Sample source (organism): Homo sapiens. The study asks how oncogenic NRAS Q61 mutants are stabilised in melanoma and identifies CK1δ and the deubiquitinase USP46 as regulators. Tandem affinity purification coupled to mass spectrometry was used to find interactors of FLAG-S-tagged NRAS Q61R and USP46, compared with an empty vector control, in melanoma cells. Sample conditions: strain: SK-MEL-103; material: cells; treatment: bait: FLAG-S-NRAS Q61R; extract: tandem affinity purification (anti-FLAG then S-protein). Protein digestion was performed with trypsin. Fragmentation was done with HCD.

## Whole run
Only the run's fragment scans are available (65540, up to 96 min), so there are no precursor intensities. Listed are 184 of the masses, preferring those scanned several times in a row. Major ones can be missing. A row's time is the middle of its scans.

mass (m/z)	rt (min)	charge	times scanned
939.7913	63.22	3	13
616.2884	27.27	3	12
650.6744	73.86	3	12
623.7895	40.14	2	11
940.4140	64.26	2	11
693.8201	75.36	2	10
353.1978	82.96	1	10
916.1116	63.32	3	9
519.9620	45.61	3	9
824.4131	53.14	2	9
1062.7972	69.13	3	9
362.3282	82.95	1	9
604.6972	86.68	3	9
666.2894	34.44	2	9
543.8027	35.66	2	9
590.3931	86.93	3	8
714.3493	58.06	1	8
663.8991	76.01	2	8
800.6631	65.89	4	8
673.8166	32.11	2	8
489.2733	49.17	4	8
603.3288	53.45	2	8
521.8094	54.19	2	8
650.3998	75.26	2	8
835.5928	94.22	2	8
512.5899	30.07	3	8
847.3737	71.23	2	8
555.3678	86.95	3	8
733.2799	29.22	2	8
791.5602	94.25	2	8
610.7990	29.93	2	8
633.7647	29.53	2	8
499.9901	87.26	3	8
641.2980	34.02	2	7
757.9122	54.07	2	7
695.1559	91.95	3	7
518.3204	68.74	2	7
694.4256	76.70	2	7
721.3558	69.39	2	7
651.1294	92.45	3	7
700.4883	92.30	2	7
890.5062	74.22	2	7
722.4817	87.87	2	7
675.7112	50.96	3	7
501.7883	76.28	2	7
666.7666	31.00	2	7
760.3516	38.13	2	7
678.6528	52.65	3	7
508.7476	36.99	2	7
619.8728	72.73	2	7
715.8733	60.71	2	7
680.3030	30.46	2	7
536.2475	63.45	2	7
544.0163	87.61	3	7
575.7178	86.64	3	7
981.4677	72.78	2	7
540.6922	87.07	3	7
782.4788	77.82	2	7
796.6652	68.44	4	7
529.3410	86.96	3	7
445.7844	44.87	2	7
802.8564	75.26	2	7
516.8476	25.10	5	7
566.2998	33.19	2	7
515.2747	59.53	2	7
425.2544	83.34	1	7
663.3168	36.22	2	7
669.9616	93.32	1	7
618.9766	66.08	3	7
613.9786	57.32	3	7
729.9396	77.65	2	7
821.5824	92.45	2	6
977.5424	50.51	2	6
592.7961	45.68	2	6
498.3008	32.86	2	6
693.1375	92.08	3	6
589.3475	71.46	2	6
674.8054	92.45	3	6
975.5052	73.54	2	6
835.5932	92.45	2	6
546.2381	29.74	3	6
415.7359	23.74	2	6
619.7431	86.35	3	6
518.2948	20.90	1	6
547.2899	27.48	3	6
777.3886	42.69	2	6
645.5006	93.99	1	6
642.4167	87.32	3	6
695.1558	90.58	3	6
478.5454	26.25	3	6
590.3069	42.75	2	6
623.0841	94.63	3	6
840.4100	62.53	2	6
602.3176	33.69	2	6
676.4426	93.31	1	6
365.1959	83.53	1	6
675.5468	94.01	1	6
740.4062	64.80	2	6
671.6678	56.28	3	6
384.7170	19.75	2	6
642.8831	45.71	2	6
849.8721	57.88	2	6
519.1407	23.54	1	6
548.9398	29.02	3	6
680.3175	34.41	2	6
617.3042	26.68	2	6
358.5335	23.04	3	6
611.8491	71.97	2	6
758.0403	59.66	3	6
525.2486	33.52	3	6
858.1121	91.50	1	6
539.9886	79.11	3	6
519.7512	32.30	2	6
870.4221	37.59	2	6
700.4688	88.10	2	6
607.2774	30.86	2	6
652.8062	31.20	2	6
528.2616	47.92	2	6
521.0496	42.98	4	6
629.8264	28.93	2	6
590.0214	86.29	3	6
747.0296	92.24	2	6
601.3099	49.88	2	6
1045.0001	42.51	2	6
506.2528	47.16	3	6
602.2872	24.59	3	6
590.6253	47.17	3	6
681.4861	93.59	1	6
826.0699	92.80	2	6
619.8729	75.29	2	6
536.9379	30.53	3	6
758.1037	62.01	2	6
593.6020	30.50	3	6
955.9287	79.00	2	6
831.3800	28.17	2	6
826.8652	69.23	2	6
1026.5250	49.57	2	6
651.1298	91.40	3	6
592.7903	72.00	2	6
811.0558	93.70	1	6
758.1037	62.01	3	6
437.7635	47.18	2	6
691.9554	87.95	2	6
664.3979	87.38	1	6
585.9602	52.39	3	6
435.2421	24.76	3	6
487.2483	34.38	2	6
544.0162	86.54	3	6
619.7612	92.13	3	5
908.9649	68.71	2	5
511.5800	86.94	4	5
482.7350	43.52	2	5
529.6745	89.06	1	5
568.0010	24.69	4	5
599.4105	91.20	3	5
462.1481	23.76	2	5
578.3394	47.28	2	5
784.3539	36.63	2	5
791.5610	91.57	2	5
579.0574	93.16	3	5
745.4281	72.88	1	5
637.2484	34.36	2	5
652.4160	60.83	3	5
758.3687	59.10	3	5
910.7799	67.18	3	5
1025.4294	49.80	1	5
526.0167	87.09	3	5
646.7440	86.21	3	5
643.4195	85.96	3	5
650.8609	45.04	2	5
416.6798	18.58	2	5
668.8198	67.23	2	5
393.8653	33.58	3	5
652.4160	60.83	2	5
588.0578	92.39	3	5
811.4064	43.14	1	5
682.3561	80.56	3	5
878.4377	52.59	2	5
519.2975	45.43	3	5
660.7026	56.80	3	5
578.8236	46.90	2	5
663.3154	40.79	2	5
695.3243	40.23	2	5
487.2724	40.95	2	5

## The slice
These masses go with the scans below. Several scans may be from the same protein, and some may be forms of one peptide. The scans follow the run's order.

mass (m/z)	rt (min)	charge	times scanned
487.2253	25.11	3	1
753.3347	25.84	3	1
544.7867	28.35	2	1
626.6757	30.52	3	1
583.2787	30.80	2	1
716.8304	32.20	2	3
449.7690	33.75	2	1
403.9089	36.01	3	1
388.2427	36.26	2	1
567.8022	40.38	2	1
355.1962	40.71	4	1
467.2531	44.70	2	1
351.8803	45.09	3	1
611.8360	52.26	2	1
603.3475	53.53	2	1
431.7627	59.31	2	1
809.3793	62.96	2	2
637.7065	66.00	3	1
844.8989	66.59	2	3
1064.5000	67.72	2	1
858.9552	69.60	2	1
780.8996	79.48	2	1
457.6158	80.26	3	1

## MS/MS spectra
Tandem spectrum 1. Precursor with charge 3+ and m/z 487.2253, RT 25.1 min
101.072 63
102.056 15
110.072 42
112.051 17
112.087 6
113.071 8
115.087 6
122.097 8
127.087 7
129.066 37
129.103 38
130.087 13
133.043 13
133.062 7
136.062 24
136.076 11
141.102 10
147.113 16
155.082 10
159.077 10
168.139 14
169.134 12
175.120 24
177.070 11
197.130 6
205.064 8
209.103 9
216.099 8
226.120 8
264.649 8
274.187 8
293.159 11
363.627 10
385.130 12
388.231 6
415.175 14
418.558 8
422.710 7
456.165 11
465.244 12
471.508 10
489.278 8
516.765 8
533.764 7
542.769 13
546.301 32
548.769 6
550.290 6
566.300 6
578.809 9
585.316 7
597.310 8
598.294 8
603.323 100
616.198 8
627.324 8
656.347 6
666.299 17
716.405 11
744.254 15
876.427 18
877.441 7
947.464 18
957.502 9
Ions assigned: 175.120 (y1 +R) | 274.187 (y2 +V) | 388.231 (y3 +N) | 489.278 (y4 +T) | 546.301 (y5 +G) | 603.323 (y6 +G) | 716.405 (y7 +I) | 876.427 (y8 +C(+57.02)) | 947.464 (y9 +A) | 542.769 (y10 2+ +H) | 666.299 (y12 2+ +SC(+57.02)) | 129.066 (b2 +GA) | 216.099 (b3 +S) | 744.254 (b7) | 264.649 (y5-H2O 2+) | 585.316 (y6-H2O) | 293.159 (y6-H2O 2+) | 465.244 (y9-H2O 2+) | 533.764 (y10-H2O 2+) | 363.627 (b7-H2O 2+) | 101.072 (a2) | 159.077 (int. AS) | 209.103 (int. HA) | 385.130 (int. SC(+57.02)H) | 456.165 (int. ASC(+57.02)H) | 110.072 (immonium H) | 112.087 (immonium R-NH3) | 133.043 (immonium C(cam))
ID: GASC(+57.02)HAC(+57.02)IGGTNVR, probability 0.99
From: Eukaryotic initiation factor 4A-I (EIF4A1, P60842)

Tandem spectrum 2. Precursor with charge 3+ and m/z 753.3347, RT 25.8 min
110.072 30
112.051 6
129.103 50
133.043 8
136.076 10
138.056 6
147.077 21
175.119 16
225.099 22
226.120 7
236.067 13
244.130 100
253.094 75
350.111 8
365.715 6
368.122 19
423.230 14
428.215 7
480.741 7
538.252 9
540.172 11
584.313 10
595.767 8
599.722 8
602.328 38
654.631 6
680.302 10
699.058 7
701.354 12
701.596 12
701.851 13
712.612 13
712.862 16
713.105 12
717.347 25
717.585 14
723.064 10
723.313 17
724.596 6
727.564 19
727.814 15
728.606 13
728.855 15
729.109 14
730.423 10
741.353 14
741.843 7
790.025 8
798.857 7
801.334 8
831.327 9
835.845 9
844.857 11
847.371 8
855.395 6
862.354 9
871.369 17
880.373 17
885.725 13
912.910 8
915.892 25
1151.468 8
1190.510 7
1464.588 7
Ions assigned: 147.077 (y1 +Q) | 244.130 (y2 +P) | 428.215 (y4 +PS) | 862.354 (b8) | 801.334 (b15 2+) | 844.857 (b16 2+ +S) | 880.373 (b17 2+ +A) | 915.892 (b18 2+ +A) | 226.120 (y2-H2O) | 835.845 (b16-H2O 2+) | 871.369 (b17-H2O 2+) | 110.072 (immonium H)
ID: SRDESASETSTPSEHSAAPSPQ, probability 0.90
From: Unconventional myosin-XVIIIa (MYO18A, Q92614)

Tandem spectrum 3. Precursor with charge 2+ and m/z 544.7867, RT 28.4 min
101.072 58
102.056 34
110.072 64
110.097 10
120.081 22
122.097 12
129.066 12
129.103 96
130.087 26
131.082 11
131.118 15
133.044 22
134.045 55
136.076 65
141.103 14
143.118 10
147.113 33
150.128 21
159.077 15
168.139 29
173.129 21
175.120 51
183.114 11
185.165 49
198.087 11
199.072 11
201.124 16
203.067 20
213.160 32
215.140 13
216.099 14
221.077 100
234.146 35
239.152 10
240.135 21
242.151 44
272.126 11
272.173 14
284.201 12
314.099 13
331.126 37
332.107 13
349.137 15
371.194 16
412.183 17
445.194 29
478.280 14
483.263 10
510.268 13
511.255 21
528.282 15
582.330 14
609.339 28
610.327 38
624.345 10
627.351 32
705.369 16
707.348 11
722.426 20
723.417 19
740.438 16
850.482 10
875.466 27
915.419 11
Ions assigned: 134.045 (y1 +D) | 221.077 (y2 +S) | 349.137 (y3 +Q) | 528.282 (b5) | 627.351 (b6 +V) | 740.438 (b7 +L) | 203.067 (y2-H2O) | 331.126 (y3-H2O) | 332.107 (y3-NH3) | 445.194 (y4-NH3) | 239.152 (b2-H2O) | 240.135 (b2-NH3) | 412.183 (b4-NH3) | 510.268 (b5-H2O) | 511.255 (b5-NH3) | 609.339 (b6-H2O) | 610.327 (b6-NH3) | 722.426 (b7-H2O) | 723.417 (b7-NH3) | 850.482 (b8-H2O) | 101.072 (a1) | 272.126 (int. GDV) | 371.194 (int. GDVV)
ID: QKGDVVLQSD, probability 0.99
From: Unconventional myosin-Ic (MYO1C, O00159)

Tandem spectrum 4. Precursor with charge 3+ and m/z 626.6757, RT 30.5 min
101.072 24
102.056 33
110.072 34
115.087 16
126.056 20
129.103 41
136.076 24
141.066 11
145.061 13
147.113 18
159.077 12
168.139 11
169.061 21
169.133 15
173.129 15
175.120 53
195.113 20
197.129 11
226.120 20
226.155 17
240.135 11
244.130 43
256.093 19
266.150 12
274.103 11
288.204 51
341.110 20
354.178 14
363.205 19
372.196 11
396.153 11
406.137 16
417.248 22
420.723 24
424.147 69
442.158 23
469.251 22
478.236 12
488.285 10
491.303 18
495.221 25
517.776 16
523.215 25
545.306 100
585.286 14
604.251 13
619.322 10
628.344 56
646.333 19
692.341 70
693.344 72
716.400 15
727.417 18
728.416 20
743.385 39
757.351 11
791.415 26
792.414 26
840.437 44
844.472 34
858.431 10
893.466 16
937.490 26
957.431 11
Ions assigned: 244.130 (y2 +PQ) | 478.236 (y4 +PH) | 646.333 (y6 +PA) | 743.385 (y7 +P) | 372.196 (y7 2+) | 840.437 (y8 +P) | 420.723 (y8 2+) | 937.490 (y9 +P) | 469.251 (y9 2+) | 517.776 (y10 2+ +P) | 226.155 (b2 +KP) | 491.303 (b5 +PPA) | 844.472 (b8 +PQQ) | 226.120 (y2-H2O) | 266.150 (int. PPA) | 354.178 (int. PQQ) | 363.205 (int. PPPA) | 619.322 (int. PPAPQQ) | 101.072 (immonium Q) | 110.072 (immonium H)
ID: KPPPAPQQPPPPPAPHPQ, probability 0.99
From: Cytoskeleton-associated protein 4 (CKAP4, Q07065)

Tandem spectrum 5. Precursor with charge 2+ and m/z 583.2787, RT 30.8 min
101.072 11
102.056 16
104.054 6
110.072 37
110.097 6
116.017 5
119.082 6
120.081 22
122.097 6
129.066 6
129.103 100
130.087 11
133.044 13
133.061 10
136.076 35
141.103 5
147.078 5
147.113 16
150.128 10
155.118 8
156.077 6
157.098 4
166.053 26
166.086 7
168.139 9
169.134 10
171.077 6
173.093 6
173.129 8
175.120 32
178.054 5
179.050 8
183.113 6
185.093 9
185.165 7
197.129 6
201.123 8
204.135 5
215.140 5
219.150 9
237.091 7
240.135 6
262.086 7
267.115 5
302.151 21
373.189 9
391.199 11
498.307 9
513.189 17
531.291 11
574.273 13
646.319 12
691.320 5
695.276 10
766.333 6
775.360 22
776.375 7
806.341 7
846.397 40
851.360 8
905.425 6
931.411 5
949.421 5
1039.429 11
Ions assigned: 175.120 (y1 +R) | 531.291 (y4 +EVQ) | 646.319 (y5 +D) | 775.360 (y6 +E) | 846.397 (y7 +A) | 391.199 (b3 +(+27.99)-YKA) | 302.151 (b2-H2O) | 373.189 (b3-H2O) | 574.273 (p-H2O 2+) | 101.072 (immonium Q) | 102.056 (immonium E) | 136.076 (immonium Y)
ID: (+27.99)-YKAEDEVQR, probability 0.85
From: Heat shock 70 kDa protein 1A (HSPA1A, P0DMV8) (or a close relative)

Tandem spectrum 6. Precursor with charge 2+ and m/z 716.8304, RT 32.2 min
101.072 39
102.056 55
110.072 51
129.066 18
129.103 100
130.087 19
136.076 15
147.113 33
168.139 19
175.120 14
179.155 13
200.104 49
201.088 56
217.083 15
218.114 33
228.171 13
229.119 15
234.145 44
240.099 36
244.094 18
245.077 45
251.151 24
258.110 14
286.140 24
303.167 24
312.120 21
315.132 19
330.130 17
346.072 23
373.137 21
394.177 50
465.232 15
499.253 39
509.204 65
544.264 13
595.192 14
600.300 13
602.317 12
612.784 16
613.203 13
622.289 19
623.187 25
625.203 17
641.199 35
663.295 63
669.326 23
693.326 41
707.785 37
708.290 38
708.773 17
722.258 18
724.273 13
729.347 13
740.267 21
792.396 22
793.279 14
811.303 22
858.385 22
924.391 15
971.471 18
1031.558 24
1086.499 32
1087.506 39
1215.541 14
Ions assigned: 218.114 (y2 +QA) | 228.171 (b2 +VK) | 600.300 (b5 +DQE) | 729.347 (b6 +E) | 858.385 (b7 +E) | 971.471 (b8 +L) | 1086.499 (b9 +D) | 1215.541 (b10 +E) | 200.104 (y2-H2O) | 201.088 (y2-NH3) | 330.130 (y3-NH3) | 663.295 (b11-H2O 2+) | 101.072 (immonium Q) | 102.056 (immonium E) | 1087.506 (b9 iso1)
ID: VKDQEEELDEQA, probability 0.99
From: Unconventional myosin-XVIIIa (MYO18A, Q92614)

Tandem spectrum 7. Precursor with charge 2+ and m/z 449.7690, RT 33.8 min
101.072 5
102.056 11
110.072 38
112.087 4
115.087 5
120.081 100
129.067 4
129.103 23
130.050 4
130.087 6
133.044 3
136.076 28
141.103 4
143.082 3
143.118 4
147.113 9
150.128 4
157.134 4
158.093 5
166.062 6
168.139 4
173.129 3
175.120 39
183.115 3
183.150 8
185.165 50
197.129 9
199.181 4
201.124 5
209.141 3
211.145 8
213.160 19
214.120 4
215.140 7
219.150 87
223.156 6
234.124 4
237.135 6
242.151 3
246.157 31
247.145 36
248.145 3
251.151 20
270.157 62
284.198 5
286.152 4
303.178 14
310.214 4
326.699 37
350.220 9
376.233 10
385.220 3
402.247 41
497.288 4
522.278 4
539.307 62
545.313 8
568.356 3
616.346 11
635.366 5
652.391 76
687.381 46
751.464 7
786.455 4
Ions assigned: 175.120 (y1 +R) | 303.178 (y2 +Q) | 402.247 (y3 +V) | 539.307 (y4 +H) | 270.157 (y4 2+) | 652.391 (y5 +L) | 326.699 (y5 2+) | 751.464 (y6 +V) | 376.233 (y6 2+) | 247.145 (b2 +FV) | 497.288 (b4 +LH) | 158.093 (y1-NH3) | 286.152 (y2-NH3) | 385.220 (y3-NH3) | 522.278 (y4-NH3) | 635.366 (y5-NH3) | 219.150 (a2) | 185.165 (int. VL-CO) | 209.141 (int. HV-CO) | 213.160 (int. VL) | 223.156 (int. LH-CO) | 237.135 (int. HV) | 251.151 (int. LH) | 350.220 (int. VLH) | 101.072 (immonium Q) | 110.072 (immonium H) | 112.087 (immonium R-NH3) | 120.081 (immonium F)
ID: FVLHVQR, probability 0.99
From: Unconventional myosin-Ic (MYO1C, O00159)

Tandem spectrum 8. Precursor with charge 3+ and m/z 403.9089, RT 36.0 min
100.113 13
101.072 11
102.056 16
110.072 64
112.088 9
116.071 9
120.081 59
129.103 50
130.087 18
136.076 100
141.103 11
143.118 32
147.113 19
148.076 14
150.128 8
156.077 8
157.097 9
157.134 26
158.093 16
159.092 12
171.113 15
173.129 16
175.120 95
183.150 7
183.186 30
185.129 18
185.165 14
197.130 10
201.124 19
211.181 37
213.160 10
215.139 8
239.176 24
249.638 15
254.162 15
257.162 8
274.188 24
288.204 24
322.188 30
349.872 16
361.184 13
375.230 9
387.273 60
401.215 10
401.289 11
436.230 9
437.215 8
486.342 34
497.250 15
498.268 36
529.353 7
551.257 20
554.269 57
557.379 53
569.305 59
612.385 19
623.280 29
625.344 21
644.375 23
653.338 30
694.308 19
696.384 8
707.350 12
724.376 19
Ions assigned: 175.120 (y1 +R) | 274.188 (y2 +V) | 387.273 (y3 +L) | 486.342 (y4 +V) | 557.379 (y5 +A) | 254.162 (b2 +RP) | 497.250 (b4 +QD) | 554.269 (b5 +G) | 653.338 (b6 +V) | 724.376 (b7 +A) | 158.093 (y1-NH3) | 257.162 (y2-NH3) | 707.350 (b7-NH3) | 625.344 (a6) | 696.384 (a7) | 101.072 (immonium Q) | 112.088 (immonium R-NH3)
ID: RPQDGVAVLVR, probability 0.99
From: Unconventional myosin-Ic (MYO1C, O00159)

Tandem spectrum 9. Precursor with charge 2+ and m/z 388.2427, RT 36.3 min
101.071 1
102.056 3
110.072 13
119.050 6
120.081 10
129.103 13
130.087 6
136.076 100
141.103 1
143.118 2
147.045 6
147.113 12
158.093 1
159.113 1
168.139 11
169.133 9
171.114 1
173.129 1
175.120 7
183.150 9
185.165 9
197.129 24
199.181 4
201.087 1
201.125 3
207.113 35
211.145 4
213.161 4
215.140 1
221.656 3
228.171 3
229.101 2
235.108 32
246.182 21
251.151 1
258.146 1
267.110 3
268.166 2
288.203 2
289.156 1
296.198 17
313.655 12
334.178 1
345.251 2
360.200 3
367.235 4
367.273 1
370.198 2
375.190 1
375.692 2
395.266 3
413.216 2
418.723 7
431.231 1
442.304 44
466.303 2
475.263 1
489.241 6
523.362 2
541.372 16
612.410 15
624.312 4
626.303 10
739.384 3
Ions assigned: 147.113 (y1 +K) | 246.182 (y2 +V) | 345.251 (y3 +V) | 442.304 (y4 +P) | 221.656 (y4 2+) | 541.372 (y5 +V) | 612.410 (y6 +A) | 235.108 (b2 +YA) | 334.178 (b3 +V) | 431.231 (b4 +P) | 129.103 (y1-H2O) | 130.087 (y1-NH3) | 228.171 (y2-H2O) | 413.216 (b4-H2O) | 207.113 (a2) | 143.118 (int. AV-CO) | 169.133 (int. VP-CO) | 171.114 (int. AV) | 197.129 (int. VP) | 268.166 (int. AVP) | 296.198 (int. VPV) | 367.235 (int. AVPV) | 395.266 (int. VPVV) | 136.076 (immonium Y)
ID: YAVPVVK, probability 0.99
From: Unconventional myosin-Ic (MYO1C, O00159)

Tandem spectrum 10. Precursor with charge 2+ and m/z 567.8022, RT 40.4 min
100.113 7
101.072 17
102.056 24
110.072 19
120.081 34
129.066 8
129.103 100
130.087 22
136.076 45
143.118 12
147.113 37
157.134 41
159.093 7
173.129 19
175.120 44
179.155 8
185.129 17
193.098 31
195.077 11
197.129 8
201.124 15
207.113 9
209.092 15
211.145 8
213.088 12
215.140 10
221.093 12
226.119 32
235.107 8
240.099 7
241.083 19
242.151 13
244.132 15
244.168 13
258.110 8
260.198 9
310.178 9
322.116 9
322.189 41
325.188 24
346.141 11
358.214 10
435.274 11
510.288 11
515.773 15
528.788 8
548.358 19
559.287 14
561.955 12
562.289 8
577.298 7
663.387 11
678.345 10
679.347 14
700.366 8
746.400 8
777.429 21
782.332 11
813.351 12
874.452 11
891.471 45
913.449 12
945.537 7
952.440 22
Ions assigned: 175.120 (y1 +R) | 322.189 (y2 +F) | 435.274 (y3 +L) | 548.358 (y4 +L) | 663.387 (y5 +D) | 777.429 (y6 +N) | 891.471 (y7 +N) | 510.288 (y8 2+ +K) | 244.132 (b2 +DK) | 874.452 (y7-NH3) | 226.119 (b2-H2O) | 559.287 (p-NH3 2+) | 120.081 (immonium F)
ID: DKNNDLLFR, probability 0.99
From: Unconventional myosin-Ic (MYO1C, O00159) (or a close relative)

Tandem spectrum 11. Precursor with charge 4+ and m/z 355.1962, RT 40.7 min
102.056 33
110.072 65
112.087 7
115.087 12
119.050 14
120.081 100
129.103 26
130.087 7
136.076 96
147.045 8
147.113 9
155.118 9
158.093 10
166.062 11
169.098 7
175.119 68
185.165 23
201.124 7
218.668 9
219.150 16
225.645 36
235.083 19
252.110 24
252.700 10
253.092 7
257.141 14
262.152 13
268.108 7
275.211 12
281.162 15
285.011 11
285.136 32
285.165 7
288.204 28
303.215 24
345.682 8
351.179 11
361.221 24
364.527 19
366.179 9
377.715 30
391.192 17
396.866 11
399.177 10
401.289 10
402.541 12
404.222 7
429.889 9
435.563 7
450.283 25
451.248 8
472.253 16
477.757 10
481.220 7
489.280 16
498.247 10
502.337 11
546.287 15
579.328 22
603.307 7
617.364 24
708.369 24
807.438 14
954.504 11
Ions assigned: 175.119 (y1 +R) | 303.215 (y2 +K) | 450.283 (y3 +F) | 225.645 (y3 2+) | 579.328 (y4 +E) | 708.369 (y5 +E) | 807.438 (y6 +V) | 404.222 (y6 2+) | 954.504 (y7 +F) | 477.757 (y7 2+) | 546.287 (y8 2+ +H) | 364.527 (y8 3+) | 603.307 (y9 2+ +N) | 402.541 (y9 3+) | 435.563 (y10 3+ +V) | 158.093 (y1-NH3) | 281.162 (y4-H2O 2+) | 345.682 (y5-H2O 2+) | 185.165 (a2) | 252.110 (int. NH) | 257.141 (int. HF-CO) | 285.136 (int. HF) | 351.179 (int. VNH) | 399.177 (int. NHF) | 498.247 (int. VNHF) | 102.056 (immonium E) | 110.072 (immonium H) | 112.087 (immonium R-NH3) | 120.081 (immonium F)
ID: LVNHFVEEFKR, probability 0.99
From: Heat shock 70 kDa protein 1A (HSPA1A, P0DMV8)

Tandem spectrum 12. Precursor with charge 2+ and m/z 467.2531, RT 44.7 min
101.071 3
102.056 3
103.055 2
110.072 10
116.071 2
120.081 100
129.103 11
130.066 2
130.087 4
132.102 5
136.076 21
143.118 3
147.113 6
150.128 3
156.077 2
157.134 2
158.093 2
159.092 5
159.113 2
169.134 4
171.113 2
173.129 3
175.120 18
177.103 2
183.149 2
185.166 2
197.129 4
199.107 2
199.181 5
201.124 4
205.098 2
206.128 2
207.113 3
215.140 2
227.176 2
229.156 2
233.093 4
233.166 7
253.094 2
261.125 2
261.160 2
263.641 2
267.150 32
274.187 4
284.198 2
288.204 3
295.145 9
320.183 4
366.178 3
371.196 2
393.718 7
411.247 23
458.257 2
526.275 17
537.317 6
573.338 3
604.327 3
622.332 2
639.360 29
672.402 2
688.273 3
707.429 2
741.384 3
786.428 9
Ions assigned: 175.120 (y1 +R) | 274.187 (y2 +V) | 411.247 (y3 +H) | 526.275 (y4 +D) | 263.641 (y4 2+) | 639.360 (y5 +L) | 320.183 (y5 2+) | 786.428 (y6 +F) | 393.718 (y6 2+) | 295.145 (b2 +FF) | 158.093 (y1-NH3) | 622.332 (y5-NH3) | 267.150 (a2) | 233.166 (int. FL-CO) | 253.094 (int. DH) | 261.160 (int. FL) | 366.178 (int. LDH) | 110.072 (immonium H) | 120.081 (immonium F)
ID: FFLDHVR, probability 0.99
From: Unconventional myosin-Ic (MYO1C, O00159)

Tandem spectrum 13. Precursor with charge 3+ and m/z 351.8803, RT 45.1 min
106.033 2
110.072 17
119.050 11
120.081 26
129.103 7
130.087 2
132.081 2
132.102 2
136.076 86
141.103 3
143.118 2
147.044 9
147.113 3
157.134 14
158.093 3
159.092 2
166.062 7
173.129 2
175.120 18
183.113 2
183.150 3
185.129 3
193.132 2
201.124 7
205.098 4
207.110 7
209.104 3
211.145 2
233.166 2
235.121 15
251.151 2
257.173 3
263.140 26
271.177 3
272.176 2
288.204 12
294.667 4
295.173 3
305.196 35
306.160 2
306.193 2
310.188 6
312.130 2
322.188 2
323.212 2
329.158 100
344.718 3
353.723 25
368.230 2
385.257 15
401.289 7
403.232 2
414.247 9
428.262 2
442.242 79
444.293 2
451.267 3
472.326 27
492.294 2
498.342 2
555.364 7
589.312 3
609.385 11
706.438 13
Ions assigned: 147.113 (y1 +K) | 706.438 (y5) | 353.723 (y5 2+) | 306.193 (y7 3+ +PL) | 235.121 (b2 +HP) | 129.103 (y1-H2O) | 130.087 (y1-NH3) | 428.262 (y3-H2O) | 110.072 (immonium H) | 120.081 (immonium F) | 159.092 (immonium W)
ID: HPLFIWLK, probability 0.15 / HPLFLWLK, probability 0.15
From: Taste receptor type 2 member 8 (TAS2R8, Q9NYW2) (or a close relative), if the peptide is right

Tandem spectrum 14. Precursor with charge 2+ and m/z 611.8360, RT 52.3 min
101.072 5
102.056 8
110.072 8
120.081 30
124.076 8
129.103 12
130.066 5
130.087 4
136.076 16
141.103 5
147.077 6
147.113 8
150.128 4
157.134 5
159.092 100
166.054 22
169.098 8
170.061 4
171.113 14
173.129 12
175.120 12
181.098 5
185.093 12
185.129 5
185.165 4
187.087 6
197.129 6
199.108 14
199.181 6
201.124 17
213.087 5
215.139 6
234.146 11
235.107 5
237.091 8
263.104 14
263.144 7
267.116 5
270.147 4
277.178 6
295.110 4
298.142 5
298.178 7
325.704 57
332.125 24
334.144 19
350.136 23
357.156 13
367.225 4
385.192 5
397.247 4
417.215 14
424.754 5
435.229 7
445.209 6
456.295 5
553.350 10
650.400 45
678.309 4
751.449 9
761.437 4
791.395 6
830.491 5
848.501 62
Ions assigned: 175.120 (y1 +R) | 456.295 (y4 +PAL) | 553.350 (y5 +P) | 277.178 (y5 2+) | 650.400 (y6 +P) | 325.704 (y6 2+) | 751.449 (y7 +T) | 848.501 (y8 +P) | 424.754 (y8 2+) | 367.225 (y7-H2O 2+) | 830.491 (y8-H2O) | 357.156 (b3-H2O) | 141.103 (int. PA-CO) | 157.134 (int. AL-CO) | 169.098 (int. PA) | 171.113 (int. PT-CO) | 181.098 (int. PT-H2O) | 185.129 (int. AL) | 199.108 (int. PT) | 159.092 (immonium W)
ID: TSWPTPPPALR, probability 0.99
From: Unconventional myosin-Ic (MYO1C, O00159)

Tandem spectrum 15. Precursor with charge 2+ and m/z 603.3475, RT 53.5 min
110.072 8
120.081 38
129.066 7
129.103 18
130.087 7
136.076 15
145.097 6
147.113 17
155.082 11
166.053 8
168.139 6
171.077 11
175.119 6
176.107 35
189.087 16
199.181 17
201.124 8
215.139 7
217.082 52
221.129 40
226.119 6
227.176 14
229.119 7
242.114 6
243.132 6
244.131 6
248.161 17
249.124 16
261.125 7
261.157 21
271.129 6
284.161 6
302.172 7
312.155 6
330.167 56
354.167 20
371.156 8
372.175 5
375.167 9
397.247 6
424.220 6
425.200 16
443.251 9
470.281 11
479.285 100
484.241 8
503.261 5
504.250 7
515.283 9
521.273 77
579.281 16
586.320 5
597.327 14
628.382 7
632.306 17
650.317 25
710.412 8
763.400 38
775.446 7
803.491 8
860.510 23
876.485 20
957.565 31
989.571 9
Ions assigned: 147.113 (y1 +K) | 248.161 (y2 +T) | 803.491 (y7) | 860.510 (y8 +G) | 957.565 (y9 +P) | 479.285 (y9 2+) | 249.124 (b2 +FT) | 129.103 (y1-H2O) | 130.087 (y1-NH3) | 470.281 (y9-H2O 2+) | 221.129 (a2) | 242.114 (int. PGS) | 312.155 (int. SEL-H2O) | 330.167 (int. SEL) | 371.156 (int. PGSE) | 443.251 (int. SELL) | 484.241 (int. PGSEL) | 597.327 (int. PGSELL) | 120.081 (immonium F)
ID: FTPGSELLITK, probability 0.99
From: Unconventional myosin-Ic (MYO1C, O00159)

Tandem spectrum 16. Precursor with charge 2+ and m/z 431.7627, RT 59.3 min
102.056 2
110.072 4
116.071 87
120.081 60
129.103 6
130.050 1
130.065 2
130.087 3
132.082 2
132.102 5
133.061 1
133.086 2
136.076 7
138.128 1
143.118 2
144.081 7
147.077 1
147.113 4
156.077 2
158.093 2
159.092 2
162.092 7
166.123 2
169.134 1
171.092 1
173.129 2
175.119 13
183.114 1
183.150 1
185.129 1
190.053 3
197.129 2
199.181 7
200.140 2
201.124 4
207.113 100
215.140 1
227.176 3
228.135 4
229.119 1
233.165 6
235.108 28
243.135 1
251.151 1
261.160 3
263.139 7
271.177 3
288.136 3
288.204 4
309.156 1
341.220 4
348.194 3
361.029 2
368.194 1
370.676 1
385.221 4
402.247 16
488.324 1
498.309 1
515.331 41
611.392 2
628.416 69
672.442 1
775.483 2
Ions assigned: 175.119 (y1 +R) | 288.204 (y2 +L) | 402.247 (y3 +N) | 515.331 (y4 +L) | 628.416 (y5 +L) | 775.483 (y6 +F) | 235.108 (b2 +SF) | 348.194 (b3 +L) | 158.093 (y1-NH3) | 271.177 (y2-NH3) | 385.221 (y3-NH3) | 498.309 (y4-NH3) | 611.392 (y5-NH3) | 207.113 (a2) | 199.181 (int. LL-CO) | 200.140 (int. LN-CO) | 227.176 (int. LL) | 228.135 (int. LN) | 233.165 (int. FL-CO) | 261.160 (int. FL) | 341.220 (int. LLN) | 120.081 (immonium F)
ID: SFLLNLR, probability 0.99
From: Unconventional myosin-Ic (MYO1C, O00159)

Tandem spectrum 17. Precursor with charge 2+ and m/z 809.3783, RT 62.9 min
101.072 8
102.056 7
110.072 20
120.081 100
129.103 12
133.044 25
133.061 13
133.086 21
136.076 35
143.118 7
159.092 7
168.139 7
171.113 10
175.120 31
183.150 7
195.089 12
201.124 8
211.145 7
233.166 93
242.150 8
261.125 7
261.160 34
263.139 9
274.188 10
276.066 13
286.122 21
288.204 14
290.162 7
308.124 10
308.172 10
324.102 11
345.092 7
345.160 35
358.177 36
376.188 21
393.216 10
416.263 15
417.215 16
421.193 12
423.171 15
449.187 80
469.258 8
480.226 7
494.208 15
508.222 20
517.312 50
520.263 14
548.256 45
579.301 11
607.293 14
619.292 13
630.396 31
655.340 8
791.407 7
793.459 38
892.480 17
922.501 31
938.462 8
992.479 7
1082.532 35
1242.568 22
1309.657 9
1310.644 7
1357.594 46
Ions assigned: 175.120 (y1 +R) | 288.204 (y2 +L) | 416.263 (y3 +Q) | 517.312 (y4 +T) | 630.396 (y5 +I) | 793.459 (y6 +Y) | 922.501 (y7 +E) | 1082.532 (y8 +C(+57.02)) | 1242.568 (y9 +C(+57.02)) | 1357.594 (y10 +D) | 261.160 (b2 +FL) | 376.188 (b3 +D) | 358.177 (b3-H2O) | 233.166 (a2) | 242.150 (int. QL) | 276.066 (int. DC(+57.02)) | 101.072 (immonium Q) | 102.056 (immonium E) | 120.081 (immonium F) | 133.044 (immonium C(cam)) | 136.076 (immonium Y)
ID: FLDC(+57.02)C(+57.02)EYITQLR, probability 0.99
From: Complement C3 (C3, Q2UVX4, Bos taurus), a common contaminant

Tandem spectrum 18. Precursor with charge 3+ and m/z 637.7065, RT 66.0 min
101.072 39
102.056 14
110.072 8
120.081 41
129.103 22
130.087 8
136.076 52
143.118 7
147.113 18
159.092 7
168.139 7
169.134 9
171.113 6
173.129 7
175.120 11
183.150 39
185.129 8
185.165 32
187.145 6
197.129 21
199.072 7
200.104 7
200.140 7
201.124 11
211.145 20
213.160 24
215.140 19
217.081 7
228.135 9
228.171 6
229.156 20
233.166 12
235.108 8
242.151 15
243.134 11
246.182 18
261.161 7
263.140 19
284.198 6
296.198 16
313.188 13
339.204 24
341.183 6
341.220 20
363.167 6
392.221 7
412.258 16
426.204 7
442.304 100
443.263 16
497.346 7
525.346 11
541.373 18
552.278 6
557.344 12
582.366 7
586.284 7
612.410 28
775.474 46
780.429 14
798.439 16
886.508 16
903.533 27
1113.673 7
Compared with scan 9, this peptide measures about 1135.63 Da heavier. Shared peaks include scan 9's y1, y2, y4, y5 and y6.
Ions assigned: 147.113 (y1 +K) | 246.182 (y2 +V) | 173.129 (y3 2+ +V) | 442.304 (y4 +P) | 541.373 (y5 +V) | 612.410 (y6 +A) | 775.474 (y7 +Y) | 903.533 (y8 +Q) | 1113.673 (y10 +PI) | 557.344 (y10 2+) | 213.160 (b2 +VL) | 341.220 (b3 +Q) | 412.258 (b4 +A) | 525.346 (b5 +L) | 582.366 (b6 +G) | 798.439 (b8 +SE) | 129.103 (y1-H2O) | 130.087 (y1-NH3) | 228.171 (y2-H2O) | 229.156 (y2-NH3) | 886.508 (y8-NH3) | 780.429 (b8-H2O) | 185.165 (a2) | 497.346 (a5) | 143.118 (int. LG-CO) | 169.134 (int. VP-CO) | 171.113 (int. LG) | 183.150 (int. PI-CO) | 185.129 (int. AL) | 197.129 (int. VP) | 199.072 (int. SE-H2O) | 200.104 (int. QA) | 211.145 (int. PI) | 217.081 (int. SE) | 235.108 (int. YA) | 242.151 (int. LQ) | 296.198 (int. VPV) | 313.188 (int. LQA) | 339.204 (int. PIQ) | 363.167 (int. QYA) | 101.072 (immonium Q) | 102.056 (immonium E) | 136.076 (immonium Y)
ID: VLQALGSEPIQYAVPVVK, probability 0.99
From: Unconventional myosin-Ic (MYO1C, O00159)

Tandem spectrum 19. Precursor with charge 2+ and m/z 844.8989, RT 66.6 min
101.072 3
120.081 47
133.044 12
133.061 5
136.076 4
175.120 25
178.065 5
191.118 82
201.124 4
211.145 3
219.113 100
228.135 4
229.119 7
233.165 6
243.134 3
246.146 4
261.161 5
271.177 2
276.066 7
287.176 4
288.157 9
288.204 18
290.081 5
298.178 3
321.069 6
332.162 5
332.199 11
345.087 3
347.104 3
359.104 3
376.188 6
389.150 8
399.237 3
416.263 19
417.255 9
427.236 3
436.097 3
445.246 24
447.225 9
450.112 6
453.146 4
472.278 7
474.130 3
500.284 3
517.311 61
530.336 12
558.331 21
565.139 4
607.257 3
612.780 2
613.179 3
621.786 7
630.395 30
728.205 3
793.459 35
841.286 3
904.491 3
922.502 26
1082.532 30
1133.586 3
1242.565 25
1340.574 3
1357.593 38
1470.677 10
Relative to scan 17, this peptide measures about 71.04 Da heavier. The peaks in common include that scan's y3, y4, y5, y6, y7, y8, y9 and y10. Moved by the same mass: scan 17's b2 to 332.199 (b3 here), b3 to 447.225 (b4 here).
Ions assigned: 175.120 (y1 +R) | 288.204 (y2 +L) | 416.263 (y3 +Q) | 517.311 (y4 +T) | 630.395 (y5 +I) | 793.459 (y6 +Y) | 922.502 (y7 +E) | 1082.532 (y8 +C(+57.02)) | 1242.565 (y9 +C(+57.02)) | 621.786 (y9 2+) | 1357.593 (y10 +D) | 1470.677 (y11 +L) | 219.113 (b2 +AF) | 332.199 (b3 +L) | 447.225 (b4 +D) | 607.257 (b5 +C(+57.02)) | 271.177 (y2-NH3) | 399.237 (y3-NH3) | 500.284 (y4-NH3) | 904.491 (y7-H2O) | 612.780 (y9-H2O 2+) | 1340.574 (y10-NH3) | 191.118 (a2) | 201.124 (int. LD-CO) | 229.119 (int. LD) | 233.165 (int. FL-CO) | 261.161 (int. FL) | 276.066 (int. DC(+57.02)) | 290.081 (int. C(+57.02)E) | 321.069 (int. C(+57.02)C(+57.02)) | 376.188 (int. FLD) | 389.150 (int. LDC(+57.02)) | 436.097 (int. DC(+57.02)C(+57.02)) | 450.112 (int. C(+57.02)C(+57.02)E) | 453.146 (int. C(+57.02)EY) | 565.139 (int. DC(+57.02)C(+57.02)E) | 613.179 (int. C(+57.02)C(+57.02)EY) | 101.072 (immonium Q) | 120.081 (immonium F) | 133.044 (immonium C(cam)) | 136.076 (immonium Y)
ID: AFLDC(+57.02)C(+57.02)EYITQLR, probability 0.99
From: Complement C3 (C3, Q2UVX4, Bos taurus), a common contaminant

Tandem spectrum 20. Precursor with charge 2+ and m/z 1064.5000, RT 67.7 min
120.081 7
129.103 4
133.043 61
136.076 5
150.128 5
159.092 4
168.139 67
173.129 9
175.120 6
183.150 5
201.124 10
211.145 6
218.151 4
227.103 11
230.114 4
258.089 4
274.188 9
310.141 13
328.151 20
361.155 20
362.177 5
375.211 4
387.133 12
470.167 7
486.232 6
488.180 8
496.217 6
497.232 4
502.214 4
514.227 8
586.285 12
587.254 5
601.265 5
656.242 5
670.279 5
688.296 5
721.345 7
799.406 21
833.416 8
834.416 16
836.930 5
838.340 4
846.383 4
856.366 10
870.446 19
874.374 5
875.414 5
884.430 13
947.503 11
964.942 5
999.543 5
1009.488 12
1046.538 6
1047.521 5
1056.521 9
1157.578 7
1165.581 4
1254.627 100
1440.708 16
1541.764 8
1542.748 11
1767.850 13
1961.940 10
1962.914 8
Ions assigned: 586.285 (y6) | 799.406 (y8 +GR) | 870.446 (y9 +A) | 1056.521 (y10 +W) | 1157.578 (y11 +T) | 1254.627 (y12 +P) | 1440.708 (y13 +W) | 1541.764 (y14 +T) | 201.124 (b2 +SL) | 361.155 (b3 +C(+57.02)) | 587.254 (b5 +PE) | 688.296 (b6 +T) | 874.374 (b7 +W) | 1767.850 (b15) | 884.430 (b15 2+) | 670.279 (b6-H2O) | 856.366 (b7-H2O) | 875.414 (b15-H2O 2+) | 173.129 (a2) | 846.383 (a7) | 227.103 (int. PE) | 258.089 (int. C(+57.02)P) | 310.141 (int. PET-H2O) | 328.151 (int. PET) | 387.133 (int. C(+57.02)PE) | 488.180 (int. C(+57.02)PET) | 133.043 (immonium C(cam)) | 159.092 (immonium W)
ID: SLC(+57.02)PETWPTWAGRPQDGVA, probability 0.99
From: Unconventional myosin-Ic (MYO1C, O00159)

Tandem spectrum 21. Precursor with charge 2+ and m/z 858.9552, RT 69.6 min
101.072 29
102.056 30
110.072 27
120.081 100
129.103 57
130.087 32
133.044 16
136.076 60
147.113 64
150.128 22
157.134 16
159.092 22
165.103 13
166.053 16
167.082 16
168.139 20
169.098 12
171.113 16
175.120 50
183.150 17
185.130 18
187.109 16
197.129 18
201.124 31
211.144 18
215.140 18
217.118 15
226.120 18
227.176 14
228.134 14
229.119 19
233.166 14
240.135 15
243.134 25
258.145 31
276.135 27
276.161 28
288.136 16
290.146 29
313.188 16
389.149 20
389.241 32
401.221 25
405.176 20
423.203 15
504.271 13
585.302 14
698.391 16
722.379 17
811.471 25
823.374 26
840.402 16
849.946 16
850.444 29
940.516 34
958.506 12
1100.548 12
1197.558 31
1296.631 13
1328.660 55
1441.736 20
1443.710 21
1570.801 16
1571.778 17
Ions assigned: 147.113 (y1 +K) | 276.161 (y2 +E) | 389.241 (y3 +L) | 504.271 (y4 +D) | 585.302 (b5) | 698.391 (b6 +L) | 811.471 (b7 +L) | 940.516 (b8 +E) | 1100.548 (b9 +C(+57.02)) | 1328.660 (b11 +LD) | 1441.736 (b12 +L) | 1570.801 (b13 +E) | 129.103 (y1-H2O) | 130.087 (y1-NH3) | 258.145 (y2-H2O) | 849.946 (p-H2O 2+) | 850.444 (p-NH3 2+) | 389.149 (int. C(+57.02)LD) | 102.056 (immonium E) | 133.044 (immonium C(cam))
ID: RAVEELLEC(+57.02)LDLEK, probability 0.99
From: Unconventional myosin-XVIIIa (MYO18A, Q92614)

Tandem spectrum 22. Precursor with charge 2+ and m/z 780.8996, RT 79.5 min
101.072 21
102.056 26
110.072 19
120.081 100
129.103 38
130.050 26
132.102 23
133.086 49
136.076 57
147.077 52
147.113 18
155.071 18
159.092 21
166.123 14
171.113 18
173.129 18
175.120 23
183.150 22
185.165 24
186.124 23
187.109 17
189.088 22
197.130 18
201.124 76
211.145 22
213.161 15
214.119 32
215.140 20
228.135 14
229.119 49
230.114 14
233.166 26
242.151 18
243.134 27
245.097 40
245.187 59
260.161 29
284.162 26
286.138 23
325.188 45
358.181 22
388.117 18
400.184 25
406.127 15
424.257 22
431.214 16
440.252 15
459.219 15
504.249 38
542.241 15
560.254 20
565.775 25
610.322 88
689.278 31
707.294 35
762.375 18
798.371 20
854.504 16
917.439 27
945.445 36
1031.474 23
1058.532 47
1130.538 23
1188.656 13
Ions assigned: 132.102 (y1 +I) | 245.187 (y2 +L) | 854.504 (y8) | 189.088 (b2 +TS) | 431.214 (b4 +IE) | 560.254 (b5 +E) | 707.294 (b6 +M(+15.99)) | 917.439 (b8 +PL) | 1031.474 (b9 +N) | 1130.538 (b10 +V) | 284.162 (b3-H2O) | 542.241 (b5-H2O) | 689.278 (b6-H2O) | 102.056 (immonium E)
ID: TSIEEM(+15.99)PLNVADLI, probability 0.99
From: Eukaryotic initiation factor 4A-I (EIF4A1, P60842)

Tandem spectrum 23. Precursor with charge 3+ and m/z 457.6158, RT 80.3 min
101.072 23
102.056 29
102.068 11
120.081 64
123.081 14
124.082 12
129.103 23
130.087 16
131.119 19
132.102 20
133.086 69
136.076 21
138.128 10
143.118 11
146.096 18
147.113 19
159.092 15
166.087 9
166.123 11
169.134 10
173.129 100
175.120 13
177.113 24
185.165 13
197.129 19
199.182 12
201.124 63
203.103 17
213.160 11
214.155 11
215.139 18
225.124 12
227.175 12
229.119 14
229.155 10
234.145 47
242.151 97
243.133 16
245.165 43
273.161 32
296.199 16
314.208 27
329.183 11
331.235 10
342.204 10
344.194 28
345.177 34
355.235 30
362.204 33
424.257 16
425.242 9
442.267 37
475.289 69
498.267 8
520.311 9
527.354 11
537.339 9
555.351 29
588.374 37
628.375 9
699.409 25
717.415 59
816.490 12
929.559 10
Ions assigned: 147.113 (y1 +K) | 234.145 (y2 +S) | 362.204 (y3 +Q) | 475.289 (y4 +L) | 588.374 (y5 +I) | 717.415 (y6 +E) | 816.490 (y7 +V) | 201.124 (b2 +SL) | 314.208 (b3 +L) | 442.267 (b4 +Q) | 555.351 (b5 +L) | 129.103 (y1-H2O) | 130.087 (y1-NH3) | 344.194 (y3-H2O) | 345.177 (y3-NH3) | 699.409 (y6-H2O) | 520.311 (y9-H2O 2+) | 296.199 (b3-H2O) | 424.257 (b4-H2O) | 425.242 (b4-NH3) | 537.339 (b5-H2O) | 173.129 (a2) | 527.354 (a5) | 185.165 (int. LV-CO) | 199.182 (int. LL-CO) | 213.160 (int. LV) | 214.155 (int. LQ-CO) | 215.139 (int. EI-CO) | 225.124 (int. EI-H2O) | 227.175 (int. LL) | 229.119 (int. VE) | 242.151 (int. LQ) | 243.133 (int. EI) | 329.183 (int. LQS) | 342.204 (int. LVE) | 355.235 (int. LLQ) | 101.072 (immonium Q) | 102.056 (immonium E)
ID: SLLQLVEILQSK, probability 0.99
From: Unconventional myosin-Ic (MYO1C, O00159)

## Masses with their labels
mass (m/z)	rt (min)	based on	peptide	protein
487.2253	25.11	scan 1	GASC(+57.02)HAC(+57.02)IGGTNVR	EIF4A1
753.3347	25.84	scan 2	SRDESASETSTPSEHSAAPSPQ	MYO18A
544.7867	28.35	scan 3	QKGDVVLQSD	MYO1C
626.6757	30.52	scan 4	KPPPAPQQPPPPPAPHPQ	CKAP4
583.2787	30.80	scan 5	(+27.99)-YKAEDEVQR	HSPA1A (or a close relative)
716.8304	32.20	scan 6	VKDQEEELDEQA	MYO18A
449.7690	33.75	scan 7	FVLHVQR	MYO1C
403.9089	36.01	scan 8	RPQDGVAVLVR	MYO1C
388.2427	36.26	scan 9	YAVPVVK	MYO1C
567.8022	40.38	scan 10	DKNNDLLFR	MYO1C (or a close relative)
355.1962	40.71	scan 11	LVNHFVEEFKR	HSPA1A
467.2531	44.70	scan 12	FFLDHVR	MYO1C
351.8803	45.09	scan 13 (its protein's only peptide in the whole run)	HPLFIWLK (only a guess)	TAS2R8 (or a close relative), if the peptide is right (rests on one peptide)
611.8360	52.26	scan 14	TSWPTPPPALR	MYO1C
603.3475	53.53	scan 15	FTPGSELLITK	MYO1C
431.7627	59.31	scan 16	SFLLNLR	MYO1C
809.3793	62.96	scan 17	FLDC(+57.02)C(+57.02)EYITQLR	C3 of Bos taurus, a contaminant
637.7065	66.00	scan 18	VLQALGSEPIQYAVPVVK	MYO1C
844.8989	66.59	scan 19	AFLDC(+57.02)C(+57.02)EYITQLR	C3 of Bos taurus, a contaminant
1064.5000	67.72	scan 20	SLC(+57.02)PETWPTWAGRPQDGVA	MYO1C
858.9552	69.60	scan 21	RAVEELLEC(+57.02)LDLEK	MYO18A
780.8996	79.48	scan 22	TSIEEM(+15.99)PLNVADLI	EIF4A1
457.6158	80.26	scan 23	SLLQLVEILQSK	MYO1C

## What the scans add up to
- Scans 1 and 22: 2 peptides of Eukaryotic initiation factor 4A-I (EIF4A1, P60842). These scans cover residues 128-141 and 393-406 of its 406 residues.
- Scans 2, 6 and 21: 3 peptides of Unconventional myosin-XVIIIa (MYO18A, Q92614). These scans cover residues 145-166, 1147-1160 and 1551-1562 of its 2054 residues.
- Scans 3, 7, 8, 9, 10, 12, 14, 15, 16, 18, 20 and 23: 12 peptides of Unconventional myosin-Ic (MYO1C, O00159). These scans cover residues 560-568, 607-618, 677-699, 807-813, 815-821, 831-841, 910-927, 977-983, 988-997 and 1037-1047 of its 1063 residues. 1 of the peptides could also come from a close relative.
- Scans 5 and 11: 2 peptides of Heat shock 70 kDa protein 1A (HSPA1A, P0DMV8). These scans cover residues 237-247 and 525-533 of its 641 residues. 1 of the peptides could also come from a close relative.
- Scans 17 and 19: 2 peptides of Complement C3 (C3, Q2UVX4, Bos taurus), a common contaminant. These scans cover residues 721-733 of its 1661 residues.